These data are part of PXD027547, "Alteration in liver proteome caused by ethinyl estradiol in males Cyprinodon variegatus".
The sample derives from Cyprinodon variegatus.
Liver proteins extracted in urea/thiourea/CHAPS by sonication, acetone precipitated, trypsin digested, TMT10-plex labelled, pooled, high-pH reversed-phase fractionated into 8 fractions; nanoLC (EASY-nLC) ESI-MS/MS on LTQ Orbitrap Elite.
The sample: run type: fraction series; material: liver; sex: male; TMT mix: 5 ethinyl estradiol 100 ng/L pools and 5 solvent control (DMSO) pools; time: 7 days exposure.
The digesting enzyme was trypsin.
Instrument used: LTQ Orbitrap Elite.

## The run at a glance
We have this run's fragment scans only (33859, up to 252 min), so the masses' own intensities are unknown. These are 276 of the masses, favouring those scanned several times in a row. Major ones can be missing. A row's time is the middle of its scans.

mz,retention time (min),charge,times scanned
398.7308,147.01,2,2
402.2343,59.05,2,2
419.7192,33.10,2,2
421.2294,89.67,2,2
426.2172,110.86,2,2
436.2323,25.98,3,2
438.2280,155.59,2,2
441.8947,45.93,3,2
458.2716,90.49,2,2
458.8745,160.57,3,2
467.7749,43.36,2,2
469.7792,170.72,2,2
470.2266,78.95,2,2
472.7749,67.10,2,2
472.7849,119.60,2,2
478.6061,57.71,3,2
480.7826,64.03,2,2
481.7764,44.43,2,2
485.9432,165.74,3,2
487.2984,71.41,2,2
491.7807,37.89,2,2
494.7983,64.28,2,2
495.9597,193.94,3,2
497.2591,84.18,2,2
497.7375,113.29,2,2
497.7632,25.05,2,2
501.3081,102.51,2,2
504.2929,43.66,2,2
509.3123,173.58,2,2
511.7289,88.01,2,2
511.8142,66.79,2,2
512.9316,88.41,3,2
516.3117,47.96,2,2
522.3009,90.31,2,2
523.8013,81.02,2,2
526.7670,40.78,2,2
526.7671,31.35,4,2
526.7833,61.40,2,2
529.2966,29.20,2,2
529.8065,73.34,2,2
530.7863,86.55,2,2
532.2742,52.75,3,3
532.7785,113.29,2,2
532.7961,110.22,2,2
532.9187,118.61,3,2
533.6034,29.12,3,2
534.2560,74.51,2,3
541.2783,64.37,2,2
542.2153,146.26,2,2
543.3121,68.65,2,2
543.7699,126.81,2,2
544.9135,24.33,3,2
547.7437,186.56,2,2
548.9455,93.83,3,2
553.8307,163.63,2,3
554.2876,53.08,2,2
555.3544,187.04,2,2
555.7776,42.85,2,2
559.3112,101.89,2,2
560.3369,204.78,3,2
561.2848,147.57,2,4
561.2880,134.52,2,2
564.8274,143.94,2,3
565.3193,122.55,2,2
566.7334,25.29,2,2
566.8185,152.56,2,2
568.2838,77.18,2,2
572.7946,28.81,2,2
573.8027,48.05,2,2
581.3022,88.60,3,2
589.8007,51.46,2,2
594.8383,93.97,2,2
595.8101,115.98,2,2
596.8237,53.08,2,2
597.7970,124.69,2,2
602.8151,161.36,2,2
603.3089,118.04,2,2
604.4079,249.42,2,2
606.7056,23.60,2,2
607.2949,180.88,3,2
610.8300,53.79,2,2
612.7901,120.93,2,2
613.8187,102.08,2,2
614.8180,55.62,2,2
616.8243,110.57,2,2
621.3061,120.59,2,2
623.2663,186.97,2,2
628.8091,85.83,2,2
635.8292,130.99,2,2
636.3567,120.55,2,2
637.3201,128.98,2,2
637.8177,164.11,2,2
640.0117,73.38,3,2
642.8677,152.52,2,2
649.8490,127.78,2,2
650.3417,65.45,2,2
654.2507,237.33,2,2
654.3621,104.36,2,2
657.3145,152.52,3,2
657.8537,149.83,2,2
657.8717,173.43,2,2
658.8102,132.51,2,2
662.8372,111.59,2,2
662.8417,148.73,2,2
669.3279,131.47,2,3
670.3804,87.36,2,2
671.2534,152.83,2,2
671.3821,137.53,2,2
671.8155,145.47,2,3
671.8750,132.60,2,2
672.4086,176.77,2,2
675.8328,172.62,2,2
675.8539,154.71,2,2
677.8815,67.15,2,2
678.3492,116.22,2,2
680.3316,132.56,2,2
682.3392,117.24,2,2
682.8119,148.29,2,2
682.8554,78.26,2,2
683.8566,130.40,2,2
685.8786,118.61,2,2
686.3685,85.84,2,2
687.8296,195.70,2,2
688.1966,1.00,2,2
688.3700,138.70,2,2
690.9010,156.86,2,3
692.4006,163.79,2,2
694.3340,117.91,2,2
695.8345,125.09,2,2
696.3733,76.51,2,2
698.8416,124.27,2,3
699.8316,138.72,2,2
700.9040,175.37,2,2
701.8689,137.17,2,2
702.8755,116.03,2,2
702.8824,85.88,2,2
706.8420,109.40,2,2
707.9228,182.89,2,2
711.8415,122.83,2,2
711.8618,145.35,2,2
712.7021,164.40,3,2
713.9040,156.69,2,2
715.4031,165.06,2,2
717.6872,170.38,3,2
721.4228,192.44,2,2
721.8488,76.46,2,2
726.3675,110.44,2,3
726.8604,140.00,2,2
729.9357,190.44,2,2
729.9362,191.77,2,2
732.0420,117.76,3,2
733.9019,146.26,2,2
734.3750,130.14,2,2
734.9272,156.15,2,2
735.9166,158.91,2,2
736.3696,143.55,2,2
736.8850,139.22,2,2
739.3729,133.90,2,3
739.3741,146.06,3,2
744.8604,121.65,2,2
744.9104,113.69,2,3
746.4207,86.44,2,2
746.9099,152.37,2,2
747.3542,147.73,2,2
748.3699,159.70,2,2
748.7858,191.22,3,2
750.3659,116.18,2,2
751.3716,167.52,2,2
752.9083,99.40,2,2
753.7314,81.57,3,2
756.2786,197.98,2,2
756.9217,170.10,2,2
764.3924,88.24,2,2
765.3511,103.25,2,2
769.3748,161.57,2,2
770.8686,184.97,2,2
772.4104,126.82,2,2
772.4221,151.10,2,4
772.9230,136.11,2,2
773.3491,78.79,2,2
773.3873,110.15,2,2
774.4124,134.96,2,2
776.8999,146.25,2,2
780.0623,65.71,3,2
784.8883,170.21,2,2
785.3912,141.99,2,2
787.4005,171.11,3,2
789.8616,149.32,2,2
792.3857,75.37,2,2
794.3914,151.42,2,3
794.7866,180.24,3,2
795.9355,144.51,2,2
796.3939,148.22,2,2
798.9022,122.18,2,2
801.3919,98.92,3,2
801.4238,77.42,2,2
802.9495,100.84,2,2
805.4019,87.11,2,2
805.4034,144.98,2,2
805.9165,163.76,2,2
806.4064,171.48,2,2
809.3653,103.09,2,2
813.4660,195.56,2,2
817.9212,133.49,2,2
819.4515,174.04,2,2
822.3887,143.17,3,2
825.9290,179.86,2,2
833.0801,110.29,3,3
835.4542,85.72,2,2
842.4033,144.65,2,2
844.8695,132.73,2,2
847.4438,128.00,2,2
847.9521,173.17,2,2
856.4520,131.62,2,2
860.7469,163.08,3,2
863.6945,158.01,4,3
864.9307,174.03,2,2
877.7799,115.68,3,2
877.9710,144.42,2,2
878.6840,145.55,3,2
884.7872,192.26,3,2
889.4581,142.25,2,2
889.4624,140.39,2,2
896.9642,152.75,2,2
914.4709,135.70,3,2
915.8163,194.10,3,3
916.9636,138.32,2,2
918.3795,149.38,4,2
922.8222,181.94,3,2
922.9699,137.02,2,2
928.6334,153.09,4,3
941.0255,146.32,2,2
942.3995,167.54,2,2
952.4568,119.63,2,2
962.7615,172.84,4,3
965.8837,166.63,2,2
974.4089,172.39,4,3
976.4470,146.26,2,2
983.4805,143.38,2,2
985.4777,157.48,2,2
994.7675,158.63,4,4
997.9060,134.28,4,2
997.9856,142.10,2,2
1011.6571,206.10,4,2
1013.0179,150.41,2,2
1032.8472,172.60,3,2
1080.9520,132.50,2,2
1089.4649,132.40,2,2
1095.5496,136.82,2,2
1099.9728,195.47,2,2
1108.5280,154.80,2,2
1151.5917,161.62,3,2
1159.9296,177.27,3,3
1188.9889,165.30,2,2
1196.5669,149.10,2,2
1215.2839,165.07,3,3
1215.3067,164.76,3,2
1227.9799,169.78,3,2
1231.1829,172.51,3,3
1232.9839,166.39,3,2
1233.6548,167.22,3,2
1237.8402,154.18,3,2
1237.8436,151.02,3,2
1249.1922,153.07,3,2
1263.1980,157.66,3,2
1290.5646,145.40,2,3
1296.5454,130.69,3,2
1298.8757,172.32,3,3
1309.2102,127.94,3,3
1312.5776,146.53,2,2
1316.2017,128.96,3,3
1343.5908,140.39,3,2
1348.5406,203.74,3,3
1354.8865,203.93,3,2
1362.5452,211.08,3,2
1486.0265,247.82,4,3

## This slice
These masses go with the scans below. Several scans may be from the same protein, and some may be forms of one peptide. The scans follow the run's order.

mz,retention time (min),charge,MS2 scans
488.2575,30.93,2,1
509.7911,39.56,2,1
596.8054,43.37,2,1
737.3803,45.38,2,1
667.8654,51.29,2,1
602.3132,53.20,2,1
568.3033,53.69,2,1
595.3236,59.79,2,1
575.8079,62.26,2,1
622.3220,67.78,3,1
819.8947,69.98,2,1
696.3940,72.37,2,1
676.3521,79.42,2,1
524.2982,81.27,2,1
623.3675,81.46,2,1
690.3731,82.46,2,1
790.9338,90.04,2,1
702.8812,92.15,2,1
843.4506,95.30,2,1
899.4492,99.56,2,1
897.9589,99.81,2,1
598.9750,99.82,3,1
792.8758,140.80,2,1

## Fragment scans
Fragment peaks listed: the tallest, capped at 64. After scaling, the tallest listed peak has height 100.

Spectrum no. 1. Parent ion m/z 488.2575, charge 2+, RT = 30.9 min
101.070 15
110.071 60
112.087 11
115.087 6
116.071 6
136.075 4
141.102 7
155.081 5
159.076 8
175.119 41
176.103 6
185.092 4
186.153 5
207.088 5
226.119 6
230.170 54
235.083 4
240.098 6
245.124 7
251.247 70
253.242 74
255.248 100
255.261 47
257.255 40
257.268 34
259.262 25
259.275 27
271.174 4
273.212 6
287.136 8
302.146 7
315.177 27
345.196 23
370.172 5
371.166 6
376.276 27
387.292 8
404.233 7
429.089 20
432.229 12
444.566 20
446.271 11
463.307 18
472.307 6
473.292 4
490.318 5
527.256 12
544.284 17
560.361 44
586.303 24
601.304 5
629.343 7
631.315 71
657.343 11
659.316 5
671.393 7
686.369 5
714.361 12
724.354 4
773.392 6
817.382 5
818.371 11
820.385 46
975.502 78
Peptide candidates:
1. [+229.1629]-DSPGAGSR, 0.90
Annotated peaks:
175.12	y1
544.28	y6
631.32	y7
345.20	b1
432.23	b2
586.30	b4
657.34	b5
714.36	b6
245.12	y2-NH3
302.15	y3-NH3
527.26	y6-NH3
404.23	a2
629.34	a5
686.37	a6
975.50	prec
112.09	immonium R-NH3
230.17	whole tag

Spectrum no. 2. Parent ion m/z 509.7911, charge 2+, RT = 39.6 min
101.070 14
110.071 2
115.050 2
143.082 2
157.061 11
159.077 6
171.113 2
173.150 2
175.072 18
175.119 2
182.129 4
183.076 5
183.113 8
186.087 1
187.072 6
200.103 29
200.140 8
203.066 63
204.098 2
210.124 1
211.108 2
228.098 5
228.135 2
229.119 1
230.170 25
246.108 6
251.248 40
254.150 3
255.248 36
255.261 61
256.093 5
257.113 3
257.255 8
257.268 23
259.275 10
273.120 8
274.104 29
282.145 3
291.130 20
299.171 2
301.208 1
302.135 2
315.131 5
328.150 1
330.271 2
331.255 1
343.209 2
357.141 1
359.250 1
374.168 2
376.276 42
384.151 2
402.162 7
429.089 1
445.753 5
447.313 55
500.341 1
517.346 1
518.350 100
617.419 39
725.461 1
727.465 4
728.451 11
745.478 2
Peptide candidates:
1. SDAQVAAK[+229.1629], 0.99
Annotated peaks:
376.28	y1
447.31	y2
518.35	y3
617.42	y4
745.48	y5
203.07	b2
274.10	b3
402.16	b4
359.25	y1-NH3
500.34	y3-H2O
728.45	y5-NH3
256.09	b3-H2O
384.15	b4-H2O
175.07	a2
246.11	a3
374.17	a4
143.08	internal AA
159.08	internal DA-CO
171.11	internal VA
187.07	internal DA
200.10	internal AQ
200.14	internal QV-CO
228.14	internal QV
299.17	internal AQV
315.13	internal DAQ
101.07	immonium Q
230.17	whole tag

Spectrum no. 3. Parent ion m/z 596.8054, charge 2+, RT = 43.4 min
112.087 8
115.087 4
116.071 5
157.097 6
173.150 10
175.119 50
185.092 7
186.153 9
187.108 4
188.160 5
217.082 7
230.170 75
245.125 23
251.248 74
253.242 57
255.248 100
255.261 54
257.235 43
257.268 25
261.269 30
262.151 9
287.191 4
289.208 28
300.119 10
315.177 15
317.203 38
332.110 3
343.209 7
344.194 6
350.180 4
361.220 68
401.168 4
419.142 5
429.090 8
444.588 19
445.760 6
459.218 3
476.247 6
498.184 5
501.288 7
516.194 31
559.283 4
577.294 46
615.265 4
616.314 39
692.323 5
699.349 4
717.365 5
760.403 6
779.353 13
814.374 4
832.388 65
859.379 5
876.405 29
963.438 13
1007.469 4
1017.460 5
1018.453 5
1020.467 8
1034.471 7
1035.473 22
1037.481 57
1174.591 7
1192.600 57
Peptide candidates:
1. [+229.1629]-SPSDTDVSR, 0.99
Annotated peaks:
175.12	y1
262.15	y2
361.22	y3
476.25	y4
577.29	y5
692.32	y6
779.35	y7
876.41	y8
317.20	b1
501.29	b3
616.31	b4
717.37	b5
832.39	b6
245.13	y2-NH3
343.21	y3-H2O
344.19	y3-NH3
459.22	y4-NH3
559.28	y5-H2O
859.38	y8-NH3
699.35	b5-H2O
814.37	b6-H2O
289.21	a1
1192.60	prec
300.12	internal PSD
332.11	internal DTD
401.17	internal PSDT
419.14	internal SDTD
516.19	internal PSDTD
615.27	internal PSDTDV
112.09	immonium R-NH3
230.17	whole tag

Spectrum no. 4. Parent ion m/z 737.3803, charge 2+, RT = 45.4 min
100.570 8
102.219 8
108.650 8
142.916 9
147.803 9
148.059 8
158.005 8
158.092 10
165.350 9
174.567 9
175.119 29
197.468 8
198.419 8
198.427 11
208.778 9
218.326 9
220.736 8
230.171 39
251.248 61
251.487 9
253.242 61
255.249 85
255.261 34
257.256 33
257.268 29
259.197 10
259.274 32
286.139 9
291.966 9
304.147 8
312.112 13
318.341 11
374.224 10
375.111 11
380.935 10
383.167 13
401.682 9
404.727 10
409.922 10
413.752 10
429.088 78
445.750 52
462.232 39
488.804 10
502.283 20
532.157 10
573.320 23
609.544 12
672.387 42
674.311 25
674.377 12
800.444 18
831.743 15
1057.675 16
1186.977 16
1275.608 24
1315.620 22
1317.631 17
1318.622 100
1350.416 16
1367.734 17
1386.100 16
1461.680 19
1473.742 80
Peptide candidates:
1. [+229.1629]-GSQAVQPDETGR, 0.90
Annotated peaks:
175.12	y1
462.23	y4
674.31	y6
374.22	b2
502.28	b3
573.32	b4
672.39	b5
800.44	b6
158.09	y1-NH3
259.20	a1
1473.74	prec
230.17	whole tag

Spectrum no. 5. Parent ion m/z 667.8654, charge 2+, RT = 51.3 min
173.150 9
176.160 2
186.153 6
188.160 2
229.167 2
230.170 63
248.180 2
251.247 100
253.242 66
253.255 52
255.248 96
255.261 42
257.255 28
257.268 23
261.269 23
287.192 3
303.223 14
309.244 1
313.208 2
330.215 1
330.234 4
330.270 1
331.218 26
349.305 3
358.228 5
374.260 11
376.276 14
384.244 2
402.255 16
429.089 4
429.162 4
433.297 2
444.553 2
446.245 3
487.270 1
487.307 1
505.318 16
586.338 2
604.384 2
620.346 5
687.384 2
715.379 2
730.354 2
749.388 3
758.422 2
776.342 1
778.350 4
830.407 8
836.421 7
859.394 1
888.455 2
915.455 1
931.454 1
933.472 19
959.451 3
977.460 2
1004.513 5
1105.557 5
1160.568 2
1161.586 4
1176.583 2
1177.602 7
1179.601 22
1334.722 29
Peptide candidates:
1. [+229.1629]-TAPSEDEK[+229.1629], 0.99
Annotated peaks:
376.28	y1
505.32	y2
620.35	y3
749.39	y4
836.42	y5
933.47	y6
1004.51	y7
331.22	b1
402.26	b2
586.34	b4
715.38	b5
830.41	b6
959.45	b7
487.31	y2-H2O
915.46	y6-H2O
384.24	b2-H2O
303.22	a1
374.26	a2
687.38	a5
931.45	a7
1334.72	prec
230.17	whole tag

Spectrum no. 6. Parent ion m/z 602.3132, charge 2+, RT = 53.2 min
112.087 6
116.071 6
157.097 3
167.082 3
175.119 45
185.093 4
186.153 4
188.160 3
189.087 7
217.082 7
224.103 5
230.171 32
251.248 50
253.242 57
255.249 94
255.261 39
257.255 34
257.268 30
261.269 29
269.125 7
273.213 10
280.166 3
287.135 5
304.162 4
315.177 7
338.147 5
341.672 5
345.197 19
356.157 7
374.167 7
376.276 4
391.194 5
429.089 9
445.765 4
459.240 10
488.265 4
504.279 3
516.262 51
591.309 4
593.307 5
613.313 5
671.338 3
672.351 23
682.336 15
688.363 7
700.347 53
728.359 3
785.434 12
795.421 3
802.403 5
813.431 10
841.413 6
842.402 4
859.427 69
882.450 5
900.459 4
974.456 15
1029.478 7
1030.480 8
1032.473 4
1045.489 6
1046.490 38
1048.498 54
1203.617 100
Peptide candidates:
1. [+229.1629]-DGGGPSLSER, 0.99
Annotated peaks:
175.12	y1
304.16	y2
391.19	y3
504.28	y4
591.31	y5
688.36	y6
802.40	y8
859.43	y9
345.20	b1
459.24	b3
516.26	b4
613.31	b5
700.35	b6
813.43	b7
900.46	b8
287.14	y2-NH3
374.17	y3-NH3
671.34	y6-NH3
728.36	y7-NH3
841.41	y9-H2O
842.40	y9-NH3
682.34	b6-H2O
795.42	b7-H2O
882.45	b8-H2O
488.27	a4
672.35	a6
785.43	a7
593.31	prec-H2O++
1203.62	prec
269.13	internal GGGP
112.09	immonium R-NH3
230.17	whole tag

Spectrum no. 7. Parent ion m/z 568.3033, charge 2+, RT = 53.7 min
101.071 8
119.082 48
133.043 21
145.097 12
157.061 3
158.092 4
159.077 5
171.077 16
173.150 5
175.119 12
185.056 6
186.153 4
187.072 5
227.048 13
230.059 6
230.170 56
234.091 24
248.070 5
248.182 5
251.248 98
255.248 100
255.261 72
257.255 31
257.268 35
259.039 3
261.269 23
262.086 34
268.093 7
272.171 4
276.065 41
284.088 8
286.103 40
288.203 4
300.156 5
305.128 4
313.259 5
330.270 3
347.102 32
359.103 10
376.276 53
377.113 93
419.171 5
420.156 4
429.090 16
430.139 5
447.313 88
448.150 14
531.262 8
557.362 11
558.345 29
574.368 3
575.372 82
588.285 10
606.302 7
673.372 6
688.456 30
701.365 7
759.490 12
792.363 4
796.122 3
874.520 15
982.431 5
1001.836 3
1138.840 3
Peptide candidates:
1. TC[+57.0215]DALQAK[+229.1629], 0.99
Annotated peaks:
376.28	y1
447.31	y2
575.37	y3
688.46	y4
759.49	y5
874.52	y6
262.09	b2
377.11	b3
448.15	b4
557.36	y3-H2O
558.35	y3-NH3
359.10	b3-H2O
430.14	b4-H2O
234.09	a2
420.16	a4
300.16	internal DAL
347.10	internal C[+57.0215]DA
101.07	immonium Q
133.04	immonium C(cam)
230.17	whole tag

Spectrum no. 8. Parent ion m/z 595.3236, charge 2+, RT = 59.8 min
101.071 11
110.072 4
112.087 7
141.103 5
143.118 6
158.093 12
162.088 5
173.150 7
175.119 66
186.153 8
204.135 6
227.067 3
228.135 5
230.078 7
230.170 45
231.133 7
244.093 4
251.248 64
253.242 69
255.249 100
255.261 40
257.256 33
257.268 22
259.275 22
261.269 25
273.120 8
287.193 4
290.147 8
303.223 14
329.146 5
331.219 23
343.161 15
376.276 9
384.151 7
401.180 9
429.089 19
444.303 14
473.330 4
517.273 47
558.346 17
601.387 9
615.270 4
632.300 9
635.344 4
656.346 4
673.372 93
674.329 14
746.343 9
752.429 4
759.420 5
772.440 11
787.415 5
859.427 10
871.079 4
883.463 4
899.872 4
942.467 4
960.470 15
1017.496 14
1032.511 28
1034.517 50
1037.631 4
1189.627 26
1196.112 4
Peptide candidates:
1. [+229.1629]-TLNDVQDR, 0.99
Annotated peaks:
175.12	y1
290.15	y2
517.27	y4
632.30	y5
746.34	y6
859.43	y7
331.22	b1
444.30	b2
558.35	b3
673.37	b4
772.44	b5
158.09	y1-NH3
273.12	y2-NH3
401.18	y3-NH3
615.27	y5-NH3
656.35	b4-NH3
303.22	a1
329.15	internal NDV
343.16	internal LND
101.07	immonium Q
112.09	immonium R-NH3
230.17	whole tag

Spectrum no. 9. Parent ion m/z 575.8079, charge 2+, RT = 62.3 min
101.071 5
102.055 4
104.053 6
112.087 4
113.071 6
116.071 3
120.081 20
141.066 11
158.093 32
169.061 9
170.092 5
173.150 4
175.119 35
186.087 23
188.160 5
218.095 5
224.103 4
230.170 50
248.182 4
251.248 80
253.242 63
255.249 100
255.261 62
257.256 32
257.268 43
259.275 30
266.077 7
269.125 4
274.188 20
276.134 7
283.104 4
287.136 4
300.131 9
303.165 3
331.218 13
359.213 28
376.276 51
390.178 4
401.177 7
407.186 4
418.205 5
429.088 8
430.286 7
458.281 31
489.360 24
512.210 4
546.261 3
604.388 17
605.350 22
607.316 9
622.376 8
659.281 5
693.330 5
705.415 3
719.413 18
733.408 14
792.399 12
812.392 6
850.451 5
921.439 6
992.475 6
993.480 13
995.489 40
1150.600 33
Peptide candidates:
1. [+229.1629]-EVFQNER, 0.95
Annotated peaks:
175.12	y1
418.21	y3
546.26	y4
693.33	y5
792.40	y6
359.21	b1
458.28	b2
605.35	b3
733.41	b4
158.09	y1-NH3
287.14	y2-NH3
401.18	y3-NH3
331.22	a1
430.29	a2
705.42	a4
1150.60	prec
390.18	internal FQN
101.07	immonium Q
102.06	immonium E
112.09	immonium R-NH3
120.08	immonium F
230.17	whole tag

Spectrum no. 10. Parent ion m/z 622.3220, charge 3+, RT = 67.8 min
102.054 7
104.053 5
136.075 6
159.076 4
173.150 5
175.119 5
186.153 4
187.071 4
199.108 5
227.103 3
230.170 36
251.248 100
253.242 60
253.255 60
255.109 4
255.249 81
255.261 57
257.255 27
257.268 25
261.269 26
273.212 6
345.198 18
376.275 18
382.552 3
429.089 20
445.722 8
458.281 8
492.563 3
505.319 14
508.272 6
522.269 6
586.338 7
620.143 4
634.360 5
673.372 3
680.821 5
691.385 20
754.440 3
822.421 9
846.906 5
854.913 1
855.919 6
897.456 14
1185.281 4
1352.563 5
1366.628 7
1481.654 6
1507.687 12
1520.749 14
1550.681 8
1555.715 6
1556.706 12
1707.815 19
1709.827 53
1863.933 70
Peptide candidates:
1. [+229.1629]-DLQGRDEMGEEK[+229.1629], 0.99
Annotated peaks:
376.28	y1
505.32	y2
634.36	y3
691.39	y4
822.42	y5
1520.75	y11
345.20	b1
458.28	b2
586.34	b3
522.27	b7++
680.82	b10++
673.37	y4-H2O
897.46	b6-NH3
102.05	immonium E
104.05	immonium M
230.17	whole tag

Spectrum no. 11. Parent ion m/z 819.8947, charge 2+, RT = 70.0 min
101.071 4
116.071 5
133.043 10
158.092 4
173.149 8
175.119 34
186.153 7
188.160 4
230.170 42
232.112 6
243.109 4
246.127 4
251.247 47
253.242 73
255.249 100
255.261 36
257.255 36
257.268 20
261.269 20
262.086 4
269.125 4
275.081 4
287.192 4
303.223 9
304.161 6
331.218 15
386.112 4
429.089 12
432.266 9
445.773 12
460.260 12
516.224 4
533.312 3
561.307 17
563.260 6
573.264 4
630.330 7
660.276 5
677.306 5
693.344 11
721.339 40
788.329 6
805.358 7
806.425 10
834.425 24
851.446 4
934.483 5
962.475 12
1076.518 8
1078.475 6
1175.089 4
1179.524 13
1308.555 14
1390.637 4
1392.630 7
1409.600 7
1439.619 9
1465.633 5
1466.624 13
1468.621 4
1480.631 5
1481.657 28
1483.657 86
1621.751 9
Peptide candidates:
1. [+229.1629]-TETC[+57.0215]LQNC[+57.0215]VER, 0.99
Annotated peaks:
175.12	y1
304.16	y2
563.26	y4
677.31	y5
805.36	y6
1078.48	y8
1179.52	y9
1308.56	y10
331.22	b1
460.26	b2
561.31	b3
721.34	b4
834.43	b5
962.48	b6
1076.52	b7
158.09	y1-NH3
660.28	y5-NH3
788.33	y6-NH3
303.22	a1
432.27	a2
533.31	a3
693.34	a4
806.43	a5
934.48	a6
516.22	internal C[+57.0215]LQN
101.07	immonium Q
133.04	immonium C(cam)
230.17	whole tag

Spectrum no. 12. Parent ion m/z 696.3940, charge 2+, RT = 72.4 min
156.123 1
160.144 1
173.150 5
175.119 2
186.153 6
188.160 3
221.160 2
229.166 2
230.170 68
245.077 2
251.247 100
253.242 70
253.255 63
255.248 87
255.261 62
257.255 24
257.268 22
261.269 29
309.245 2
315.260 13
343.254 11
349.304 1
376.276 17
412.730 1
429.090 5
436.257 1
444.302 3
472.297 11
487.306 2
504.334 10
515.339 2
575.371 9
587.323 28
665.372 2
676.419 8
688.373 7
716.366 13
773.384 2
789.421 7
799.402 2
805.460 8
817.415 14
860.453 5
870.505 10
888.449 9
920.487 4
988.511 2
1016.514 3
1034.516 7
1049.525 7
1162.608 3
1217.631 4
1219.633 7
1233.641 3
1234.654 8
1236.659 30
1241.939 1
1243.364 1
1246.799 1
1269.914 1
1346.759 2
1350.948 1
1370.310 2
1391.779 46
Peptide candidates:
1. [+229.1629]-LEDETAQK[+229.1629], 0.99
Annotated peaks:
376.28	y1
504.33	y2
575.37	y3
676.42	y4
805.46	y5
920.49	y6
1049.53	y7
343.25	b1
472.30	b2
587.32	b3
716.37	b4
817.42	b5
888.45	b6
1016.51	b7
487.31	y2-NH3
799.40	b5-H2O
315.26	a1
444.30	a2
688.37	a4
789.42	a5
860.45	a6
988.51	a7
1391.78	prec
230.17	whole tag

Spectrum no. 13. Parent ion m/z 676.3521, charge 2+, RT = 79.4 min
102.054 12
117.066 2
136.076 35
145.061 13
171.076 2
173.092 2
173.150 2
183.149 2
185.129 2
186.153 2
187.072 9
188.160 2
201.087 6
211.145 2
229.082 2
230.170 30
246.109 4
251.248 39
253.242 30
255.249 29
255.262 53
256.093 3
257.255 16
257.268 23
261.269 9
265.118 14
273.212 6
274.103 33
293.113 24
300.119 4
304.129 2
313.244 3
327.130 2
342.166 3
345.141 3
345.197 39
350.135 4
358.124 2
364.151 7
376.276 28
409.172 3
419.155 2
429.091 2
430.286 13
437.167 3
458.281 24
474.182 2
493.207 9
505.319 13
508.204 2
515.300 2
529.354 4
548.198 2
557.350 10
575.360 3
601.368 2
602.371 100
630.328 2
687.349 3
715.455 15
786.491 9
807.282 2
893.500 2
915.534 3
Peptide candidates:
1. SGEYEALPEK[+229.1629], 0.99
Annotated peaks:
376.28	y1
505.32	y2
602.37	y3
715.46	y4
786.49	y5
915.53	y6
145.06	b2
274.10	b3
437.17	b4
256.09	b3-H2O
419.16	b4-H2O
548.20	b5-H2O
117.07	a2
246.11	a3
409.17	a4
350.14	internal GEY
364.15	internal YEA
102.05	immonium E
136.08	immonium Y
230.17	whole tag

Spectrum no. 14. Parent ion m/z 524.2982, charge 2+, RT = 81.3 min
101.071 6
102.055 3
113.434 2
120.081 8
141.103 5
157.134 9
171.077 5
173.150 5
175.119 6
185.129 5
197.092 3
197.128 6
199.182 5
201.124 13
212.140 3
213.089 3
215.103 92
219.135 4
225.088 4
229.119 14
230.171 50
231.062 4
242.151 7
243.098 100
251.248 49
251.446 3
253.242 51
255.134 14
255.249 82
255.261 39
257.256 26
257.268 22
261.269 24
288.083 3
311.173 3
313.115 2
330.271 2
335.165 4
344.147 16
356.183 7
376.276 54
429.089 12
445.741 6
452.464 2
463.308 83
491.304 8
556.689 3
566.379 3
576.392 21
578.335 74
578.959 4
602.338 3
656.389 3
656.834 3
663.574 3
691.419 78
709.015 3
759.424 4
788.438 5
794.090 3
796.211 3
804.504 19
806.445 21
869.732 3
Peptide candidates:
1. GALDDISK[+229.1629], 0.99
Annotated peaks:
376.28	y1
463.31	y2
576.39	y3
691.42	y4
806.45	y5
242.15	b3
788.44	y5-H2O
101.07	a2
344.15	internal LDD
230.17	whole tag

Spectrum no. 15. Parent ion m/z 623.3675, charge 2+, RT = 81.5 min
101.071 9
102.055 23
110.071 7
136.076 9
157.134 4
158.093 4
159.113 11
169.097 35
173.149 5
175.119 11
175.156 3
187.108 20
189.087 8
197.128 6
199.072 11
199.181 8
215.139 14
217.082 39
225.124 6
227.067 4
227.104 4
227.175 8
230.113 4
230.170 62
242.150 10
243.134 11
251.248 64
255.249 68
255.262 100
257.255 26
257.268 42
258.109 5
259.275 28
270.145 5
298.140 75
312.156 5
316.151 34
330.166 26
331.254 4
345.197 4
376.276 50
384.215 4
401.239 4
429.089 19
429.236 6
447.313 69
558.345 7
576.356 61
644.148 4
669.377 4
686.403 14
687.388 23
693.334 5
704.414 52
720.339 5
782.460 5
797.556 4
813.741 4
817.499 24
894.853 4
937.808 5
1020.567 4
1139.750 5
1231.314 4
Peptide candidates:
1. VSELLQEAK[+229.1629], 0.99
Annotated peaks:
376.28	y1
447.31	y2
576.36	y3
704.41	y4
817.50	y5
187.11	b2
316.15	b3
429.24	b4
558.35	y3-H2O
686.40	y4-H2O
687.39	y4-NH3
169.10	b2-H2O
298.14	b3-H2O
159.11	a2
401.24	a4
312.16	internal SEL-H2O
330.17	internal SEL
101.07	immonium Q
102.06	immonium E
230.17	whole tag

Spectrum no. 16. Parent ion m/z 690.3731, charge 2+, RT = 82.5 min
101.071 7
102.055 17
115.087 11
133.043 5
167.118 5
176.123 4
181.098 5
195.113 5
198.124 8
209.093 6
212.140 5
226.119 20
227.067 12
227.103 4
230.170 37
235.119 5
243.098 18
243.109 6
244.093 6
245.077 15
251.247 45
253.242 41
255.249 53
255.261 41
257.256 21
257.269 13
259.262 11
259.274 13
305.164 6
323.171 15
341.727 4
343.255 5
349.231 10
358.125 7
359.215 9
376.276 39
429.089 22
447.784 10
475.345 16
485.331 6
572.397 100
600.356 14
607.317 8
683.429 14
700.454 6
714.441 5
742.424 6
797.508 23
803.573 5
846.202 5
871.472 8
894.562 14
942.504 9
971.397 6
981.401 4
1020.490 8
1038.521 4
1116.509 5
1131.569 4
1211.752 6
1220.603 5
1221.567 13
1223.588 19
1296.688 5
Peptide candidates:
1. [+42.0106]-AEDQPPQPVK[+229.1629], 0.99
Annotated peaks:
376.28	y1
475.35	y2
572.40	y3
700.45	y4
797.51	y5
894.56	y6
447.78	y6++
243.10	b2
358.13	b3
683.43	y4-NH3
323.17	internal QPP
101.07	immonium Q
102.06	immonium E
230.17	whole tag

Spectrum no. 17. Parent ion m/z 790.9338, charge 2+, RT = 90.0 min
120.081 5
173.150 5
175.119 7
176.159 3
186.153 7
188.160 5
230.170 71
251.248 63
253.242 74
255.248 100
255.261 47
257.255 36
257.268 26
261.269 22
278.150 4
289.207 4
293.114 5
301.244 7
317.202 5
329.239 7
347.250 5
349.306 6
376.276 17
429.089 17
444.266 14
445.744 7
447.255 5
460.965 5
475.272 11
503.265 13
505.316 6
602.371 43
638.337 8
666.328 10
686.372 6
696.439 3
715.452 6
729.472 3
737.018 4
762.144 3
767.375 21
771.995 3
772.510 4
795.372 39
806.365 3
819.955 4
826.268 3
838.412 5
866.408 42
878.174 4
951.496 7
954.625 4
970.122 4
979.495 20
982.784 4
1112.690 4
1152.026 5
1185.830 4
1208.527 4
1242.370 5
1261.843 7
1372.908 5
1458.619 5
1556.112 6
Against scan 13, this peptide measures about 229.16 Da heavier. The peaks in common include that scan's y1, y2, y3 and y4. Shifted by that mass: scan 13's b3 to 503.27, b4 to 666.33.
Peptide candidates:
1. [+229.1629]-SGEYEALPEK[+229.1629], 0.99
Annotated peaks:
376.28	y1
505.32	y2
602.37	y3
715.45	y4
317.20	b1
503.27	b3
666.33	b4
795.37	b5
866.41	b6
979.50	b7
289.21	a1
475.27	a3
638.34	a4
767.38	a5
838.41	a6
951.50	a7
230.17	whole tag

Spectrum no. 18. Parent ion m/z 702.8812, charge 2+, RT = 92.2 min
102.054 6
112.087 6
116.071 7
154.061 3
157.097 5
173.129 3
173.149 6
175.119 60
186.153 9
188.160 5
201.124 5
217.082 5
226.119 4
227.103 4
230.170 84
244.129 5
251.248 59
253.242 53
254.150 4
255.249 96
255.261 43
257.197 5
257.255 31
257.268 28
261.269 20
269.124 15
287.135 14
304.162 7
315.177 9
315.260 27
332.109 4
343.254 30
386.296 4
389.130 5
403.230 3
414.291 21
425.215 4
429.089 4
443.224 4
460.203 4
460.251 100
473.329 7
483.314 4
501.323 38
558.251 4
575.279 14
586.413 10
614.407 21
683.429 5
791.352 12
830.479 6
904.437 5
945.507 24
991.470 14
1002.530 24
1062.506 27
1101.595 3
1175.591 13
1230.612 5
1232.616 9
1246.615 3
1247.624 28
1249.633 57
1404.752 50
Peptide candidates:
1. [+229.1629]-LASISEDGVER, 0.99
Annotated peaks:
175.12	y1
304.16	y2
403.23	y3
460.25	y4
575.28	y5
791.35	y7
904.44	y8
991.47	y9
1062.51	y10
343.25	b1
414.29	b2
501.32	b3
614.41	b4
830.48	b6
945.51	b7
1002.53	b8
1101.60	b9
287.14	y2-NH3
443.22	y4-NH3
558.25	y5-NH3
483.31	b3-H2O
683.43	b5-H2O
315.26	a1
386.30	a2
473.33	a3
586.41	a4
1404.75	prec
157.10	internal GV
173.13	internal SI-CO
201.12	internal SI
217.08	internal SE
332.11	internal SED
389.13	internal SEDG
102.05	immonium E
112.09	immonium R-NH3
230.17	whole tag

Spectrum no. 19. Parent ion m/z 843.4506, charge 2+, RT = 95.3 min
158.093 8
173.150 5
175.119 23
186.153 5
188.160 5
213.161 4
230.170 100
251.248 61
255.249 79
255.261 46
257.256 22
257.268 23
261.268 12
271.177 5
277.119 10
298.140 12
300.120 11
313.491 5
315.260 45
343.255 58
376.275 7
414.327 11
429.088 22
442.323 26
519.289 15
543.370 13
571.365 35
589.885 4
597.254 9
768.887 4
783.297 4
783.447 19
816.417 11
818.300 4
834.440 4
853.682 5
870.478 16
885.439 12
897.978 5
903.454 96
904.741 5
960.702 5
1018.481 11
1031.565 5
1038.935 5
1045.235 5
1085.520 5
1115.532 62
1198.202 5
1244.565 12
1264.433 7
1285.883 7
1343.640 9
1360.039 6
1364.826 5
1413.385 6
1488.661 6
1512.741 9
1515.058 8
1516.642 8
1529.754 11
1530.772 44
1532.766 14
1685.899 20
Peptide candidates:
1. [+229.1629]-LVEPDSPAESSGLR, 0.99
Annotated peaks:
175.12	y1
519.29	y5
816.42	y8
903.45	y9
1018.48	y10
1115.53	y11
1244.57	y12
1343.64	y13
343.26	b1
442.32	b2
571.37	b3
783.45	b5
870.48	b6
158.09	y1-NH3
271.18	y2-NH3
885.44	y9-H2O
315.26	a1
414.33	a2
543.37	a3
834.44	prec-H2O++
1685.90	prec
298.14	internal PAE
300.12	internal PDS
597.25	internal PDSPAE
230.17	whole tag

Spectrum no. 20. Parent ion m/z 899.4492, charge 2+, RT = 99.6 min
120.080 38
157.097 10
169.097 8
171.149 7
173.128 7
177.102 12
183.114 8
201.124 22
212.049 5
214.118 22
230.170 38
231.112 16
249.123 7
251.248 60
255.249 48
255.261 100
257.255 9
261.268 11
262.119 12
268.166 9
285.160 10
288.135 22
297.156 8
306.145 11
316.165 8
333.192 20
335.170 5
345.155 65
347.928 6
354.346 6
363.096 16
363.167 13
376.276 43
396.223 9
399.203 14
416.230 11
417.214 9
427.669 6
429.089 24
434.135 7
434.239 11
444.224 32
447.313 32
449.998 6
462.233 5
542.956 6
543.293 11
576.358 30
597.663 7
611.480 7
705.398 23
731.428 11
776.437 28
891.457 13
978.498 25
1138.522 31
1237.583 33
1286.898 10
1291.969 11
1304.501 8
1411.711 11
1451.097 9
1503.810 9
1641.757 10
Peptide candidates:
1. VGGFTVVC[+57.0215]SDAEEAK[+229.1629], 0.99
Annotated peaks:
376.28	y1
447.31	y2
576.36	y3
705.40	y4
776.44	y5
891.46	y6
978.50	y7
1138.52	y8
1237.58	y9
157.10	b2
214.12	b3
462.23	b5
444.22	b5-H2O
543.29	b6-H2O
434.24	a5
262.12	internal GGF
288.14	internal GFT-H2O
306.15	internal GFT
363.10	internal C[+57.0215]SD
363.17	internal GGFT
434.14	internal C[+57.0215]SDA
120.08	immonium F
230.17	whole tag

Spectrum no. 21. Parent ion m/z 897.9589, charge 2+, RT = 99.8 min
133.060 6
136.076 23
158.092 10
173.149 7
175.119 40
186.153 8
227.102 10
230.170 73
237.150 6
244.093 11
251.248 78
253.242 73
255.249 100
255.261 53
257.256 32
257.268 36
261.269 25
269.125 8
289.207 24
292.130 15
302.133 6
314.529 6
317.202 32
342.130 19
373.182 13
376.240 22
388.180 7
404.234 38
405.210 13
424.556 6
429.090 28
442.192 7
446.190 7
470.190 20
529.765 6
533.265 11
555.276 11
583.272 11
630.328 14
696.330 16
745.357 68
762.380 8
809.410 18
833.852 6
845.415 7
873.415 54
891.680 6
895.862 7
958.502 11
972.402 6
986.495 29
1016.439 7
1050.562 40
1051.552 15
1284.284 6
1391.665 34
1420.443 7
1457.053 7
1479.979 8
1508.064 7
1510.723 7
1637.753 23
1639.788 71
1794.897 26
Peptide candidates:
1. [+229.1629]-SSPEDQILYQTER, 0.99
Annotated peaks:
175.12	y1
405.21	y3
533.27	y4
696.33	y5
809.41	y6
1050.56	y8
1391.67	y11
317.20	b1
404.23	b2
630.33	b4
745.36	b5
873.42	b6
986.50	b7
158.09	y1-NH3
388.18	y3-NH3
289.21	a1
376.24	a2
845.42	a6
958.50	a7
1794.90	prec
342.13	internal PED
470.19	internal PEDQ
583.27	internal PEDQI
136.08	immonium Y
230.17	whole tag

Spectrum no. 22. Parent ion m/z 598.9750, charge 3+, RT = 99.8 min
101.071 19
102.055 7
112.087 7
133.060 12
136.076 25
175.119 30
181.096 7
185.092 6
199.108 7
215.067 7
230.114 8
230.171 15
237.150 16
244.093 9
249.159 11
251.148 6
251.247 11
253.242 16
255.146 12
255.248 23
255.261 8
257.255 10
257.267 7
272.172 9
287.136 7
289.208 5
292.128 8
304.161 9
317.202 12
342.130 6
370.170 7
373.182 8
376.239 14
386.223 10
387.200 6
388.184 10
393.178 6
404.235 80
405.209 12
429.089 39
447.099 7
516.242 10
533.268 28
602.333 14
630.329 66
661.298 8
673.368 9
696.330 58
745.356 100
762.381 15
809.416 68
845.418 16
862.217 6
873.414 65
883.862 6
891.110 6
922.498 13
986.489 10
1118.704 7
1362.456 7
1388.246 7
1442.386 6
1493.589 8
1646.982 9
The same neutral mass as scan 21, in a different charge state and at about the same time. Recurring here: that scan's b4, b5, b6, y1, y3, y4, y5 and y6.
Peptide candidates:
1. [+229.1629]-SSPEDQILYQTER, 0.99
Annotated peaks:
175.12	y1
304.16	y2
405.21	y3
533.27	y4
696.33	y5
809.42	y6
922.50	y7
317.20	b1
404.24	b2
630.33	b4
745.36	b5
873.41	b6
287.14	y2-NH3
387.20	y3-H2O
388.18	y3-NH3
516.24	y4-NH3
386.22	b2-H2O
289.21	a1
376.24	a2
602.33	a4
845.42	a6
185.09	internal SP
230.11	internal QT
244.09	internal DQ
292.13	internal YQ
342.13	internal PED
393.18	internal YQT
101.07	immonium Q
102.06	immonium E
112.09	immonium R-NH3
136.08	immonium Y
230.17	whole tag

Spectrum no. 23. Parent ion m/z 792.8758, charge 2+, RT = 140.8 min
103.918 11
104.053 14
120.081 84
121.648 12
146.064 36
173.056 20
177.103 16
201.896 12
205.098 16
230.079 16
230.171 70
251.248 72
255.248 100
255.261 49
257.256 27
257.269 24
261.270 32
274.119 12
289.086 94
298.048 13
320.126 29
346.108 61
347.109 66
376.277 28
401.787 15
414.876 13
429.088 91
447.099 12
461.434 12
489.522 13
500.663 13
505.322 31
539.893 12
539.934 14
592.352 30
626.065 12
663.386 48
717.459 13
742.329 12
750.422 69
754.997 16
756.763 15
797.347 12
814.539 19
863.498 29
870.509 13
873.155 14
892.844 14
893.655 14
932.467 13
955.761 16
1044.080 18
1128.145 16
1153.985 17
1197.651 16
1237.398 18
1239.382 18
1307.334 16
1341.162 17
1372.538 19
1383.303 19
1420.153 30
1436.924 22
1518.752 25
Peptide candidates:
1. [+42.0106]-MDGFDNLSASEK[+229.1629], 0.99
Annotated peaks:
376.28	y1
505.32	y2
592.35	y3
663.39	y4
750.42	y5
863.50	y6
289.09	b2
346.11	b3
146.06	a1
320.13	internal DGF
104.05	immonium M
120.08	immonium F
230.17	whole tag

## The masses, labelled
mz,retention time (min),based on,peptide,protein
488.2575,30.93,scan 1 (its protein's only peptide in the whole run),[+229.1629]-DSPGAGSR,Ataxin-2-like protein (A0A3Q2D459) (rests on one peptide)
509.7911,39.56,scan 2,SDAQVAAK[+229.1629],Formimidoyltransferase-cyclodeaminase (A0A3Q2GP33)
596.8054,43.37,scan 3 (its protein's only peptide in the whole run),[+229.1629]-SPSDTDVSR,3-hydroxyisobutyryl-CoA hydrolase (A0A3Q2EJ06) (rests on one peptide)
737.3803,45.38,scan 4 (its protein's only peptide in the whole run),[+229.1629]-GSQAVQPDETGR,TGF-beta-activated kinase 1 and MAP3K7-binding protein 1 (A0A3Q2CUC8) (rests on one peptide)
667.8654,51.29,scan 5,[+229.1629]-TAPSEDEK[+229.1629],"Myosin, heavy chain 11a, smooth muscle (A0A3Q2CT38)"
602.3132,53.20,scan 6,[+229.1629]-DGGGPSLSER,Malectin (A0A3Q2DXQ0)
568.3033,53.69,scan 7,TC[+57.0215]DALQAK[+229.1629],"NAD(P) transhydrogenase, mitochondrial (A0A3Q2D1J0)"
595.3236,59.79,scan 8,[+229.1629]-TLNDVQDR,DDX39A
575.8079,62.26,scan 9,[+229.1629]-EVFQNER,"NAD(P) transhydrogenase, mitochondrial (A0A3Q2D1J0)"
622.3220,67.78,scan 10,[+229.1629]-DLQGRDEMGEEK[+229.1629],"Myosin, heavy chain 11a, smooth muscle (A0A3Q2CT38)"
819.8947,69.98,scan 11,[+229.1629]-TETC[+57.0215]LQNC[+57.0215]VER,Mitochondrial import inner membrane translocase subunit (A0A3Q2DRZ1)
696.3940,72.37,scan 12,[+229.1629]-LEDETAQK[+229.1629],"Myosin, heavy chain 11a, smooth muscle (A0A3Q2CT38)"
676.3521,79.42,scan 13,SGEYEALPEK[+229.1629],Formimidoyltransferase-cyclodeaminase (A0A3Q2GP33)
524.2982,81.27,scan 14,GALDDISK[+229.1629],Aspartate aminotransferase (A0A3Q2FD41)
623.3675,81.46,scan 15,VSELLQEAK[+229.1629],Formimidoyltransferase-cyclodeaminase (A0A3Q2GP33)
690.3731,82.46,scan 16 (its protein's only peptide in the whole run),[+42.0106]-AEDQPPQPVK[+229.1629],Adenosine 5'-monophosphoramidase HINT3 (A0A3Q2EGU2) (rests on one peptide)
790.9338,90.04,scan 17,[+229.1629]-SGEYEALPEK[+229.1629],Formimidoyltransferase-cyclodeaminase (A0A3Q2GP33)
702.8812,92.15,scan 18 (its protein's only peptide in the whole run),[+229.1629]-LASISEDGVER,Proteasome subunit beta (A0A3Q2D7G2) (rests on one peptide)
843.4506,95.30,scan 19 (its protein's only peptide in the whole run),[+229.1629]-LVEPDSPAESSGLR,NHERF1 (rests on one peptide)
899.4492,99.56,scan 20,VGGFTVVC[+57.0215]SDAEEAK[+229.1629],Aspartate aminotransferase (A0A3Q2FD41)
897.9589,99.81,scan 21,[+229.1629]-SSPEDQILYQTER,Malectin (A0A3Q2DXQ0)
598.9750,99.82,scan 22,[+229.1629]-SSPEDQILYQTER,Malectin (A0A3Q2DXQ0)
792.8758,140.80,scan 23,[+42.0106]-MDGFDNLSASEK[+229.1629],Mitochondrial import inner membrane translocase subunit (A0A3Q2DRZ1)

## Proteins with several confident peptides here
- Scans 2, 13, 15 and 17: 3 peptides of Formimidoyltransferase-cyclodeaminase (A0A3Q2GP33). These scans cover residues 143-152, 477-484 and 517-525 of its 539 residues.
- Scans 5, 10 and 12: 3 peptides of Myosin, heavy chain 11a, smooth muscle (A0A3Q2CT38). These scans cover residues 4-11, 1096-1103 and 1576-1587 of its 1961 residues.
- Scans 6, 21 and 22: 2 peptides of Malectin (A0A3Q2DXQ0). These scans cover residues 27-36 and 80-92 of its 286 residues.
- Scans 7 and 9: 2 peptides of NAD(P) transhydrogenase, mitochondrial (A0A3Q2D1J0). These scans cover residues 65-71 and 1073-1080 of its 1087 residues.
- Scans 11 and 23: 2 peptides of Mitochondrial import inner membrane translocase subunit (A0A3Q2DRZ1). These scans cover residues 1-12 and 58-68 of its 89 residues.
- Scans 14 and 20: 2 peptides of Aspartate aminotransferase (A0A3Q2FD41). These scans cover residues 191-198 and 286-300 of its 428 residues.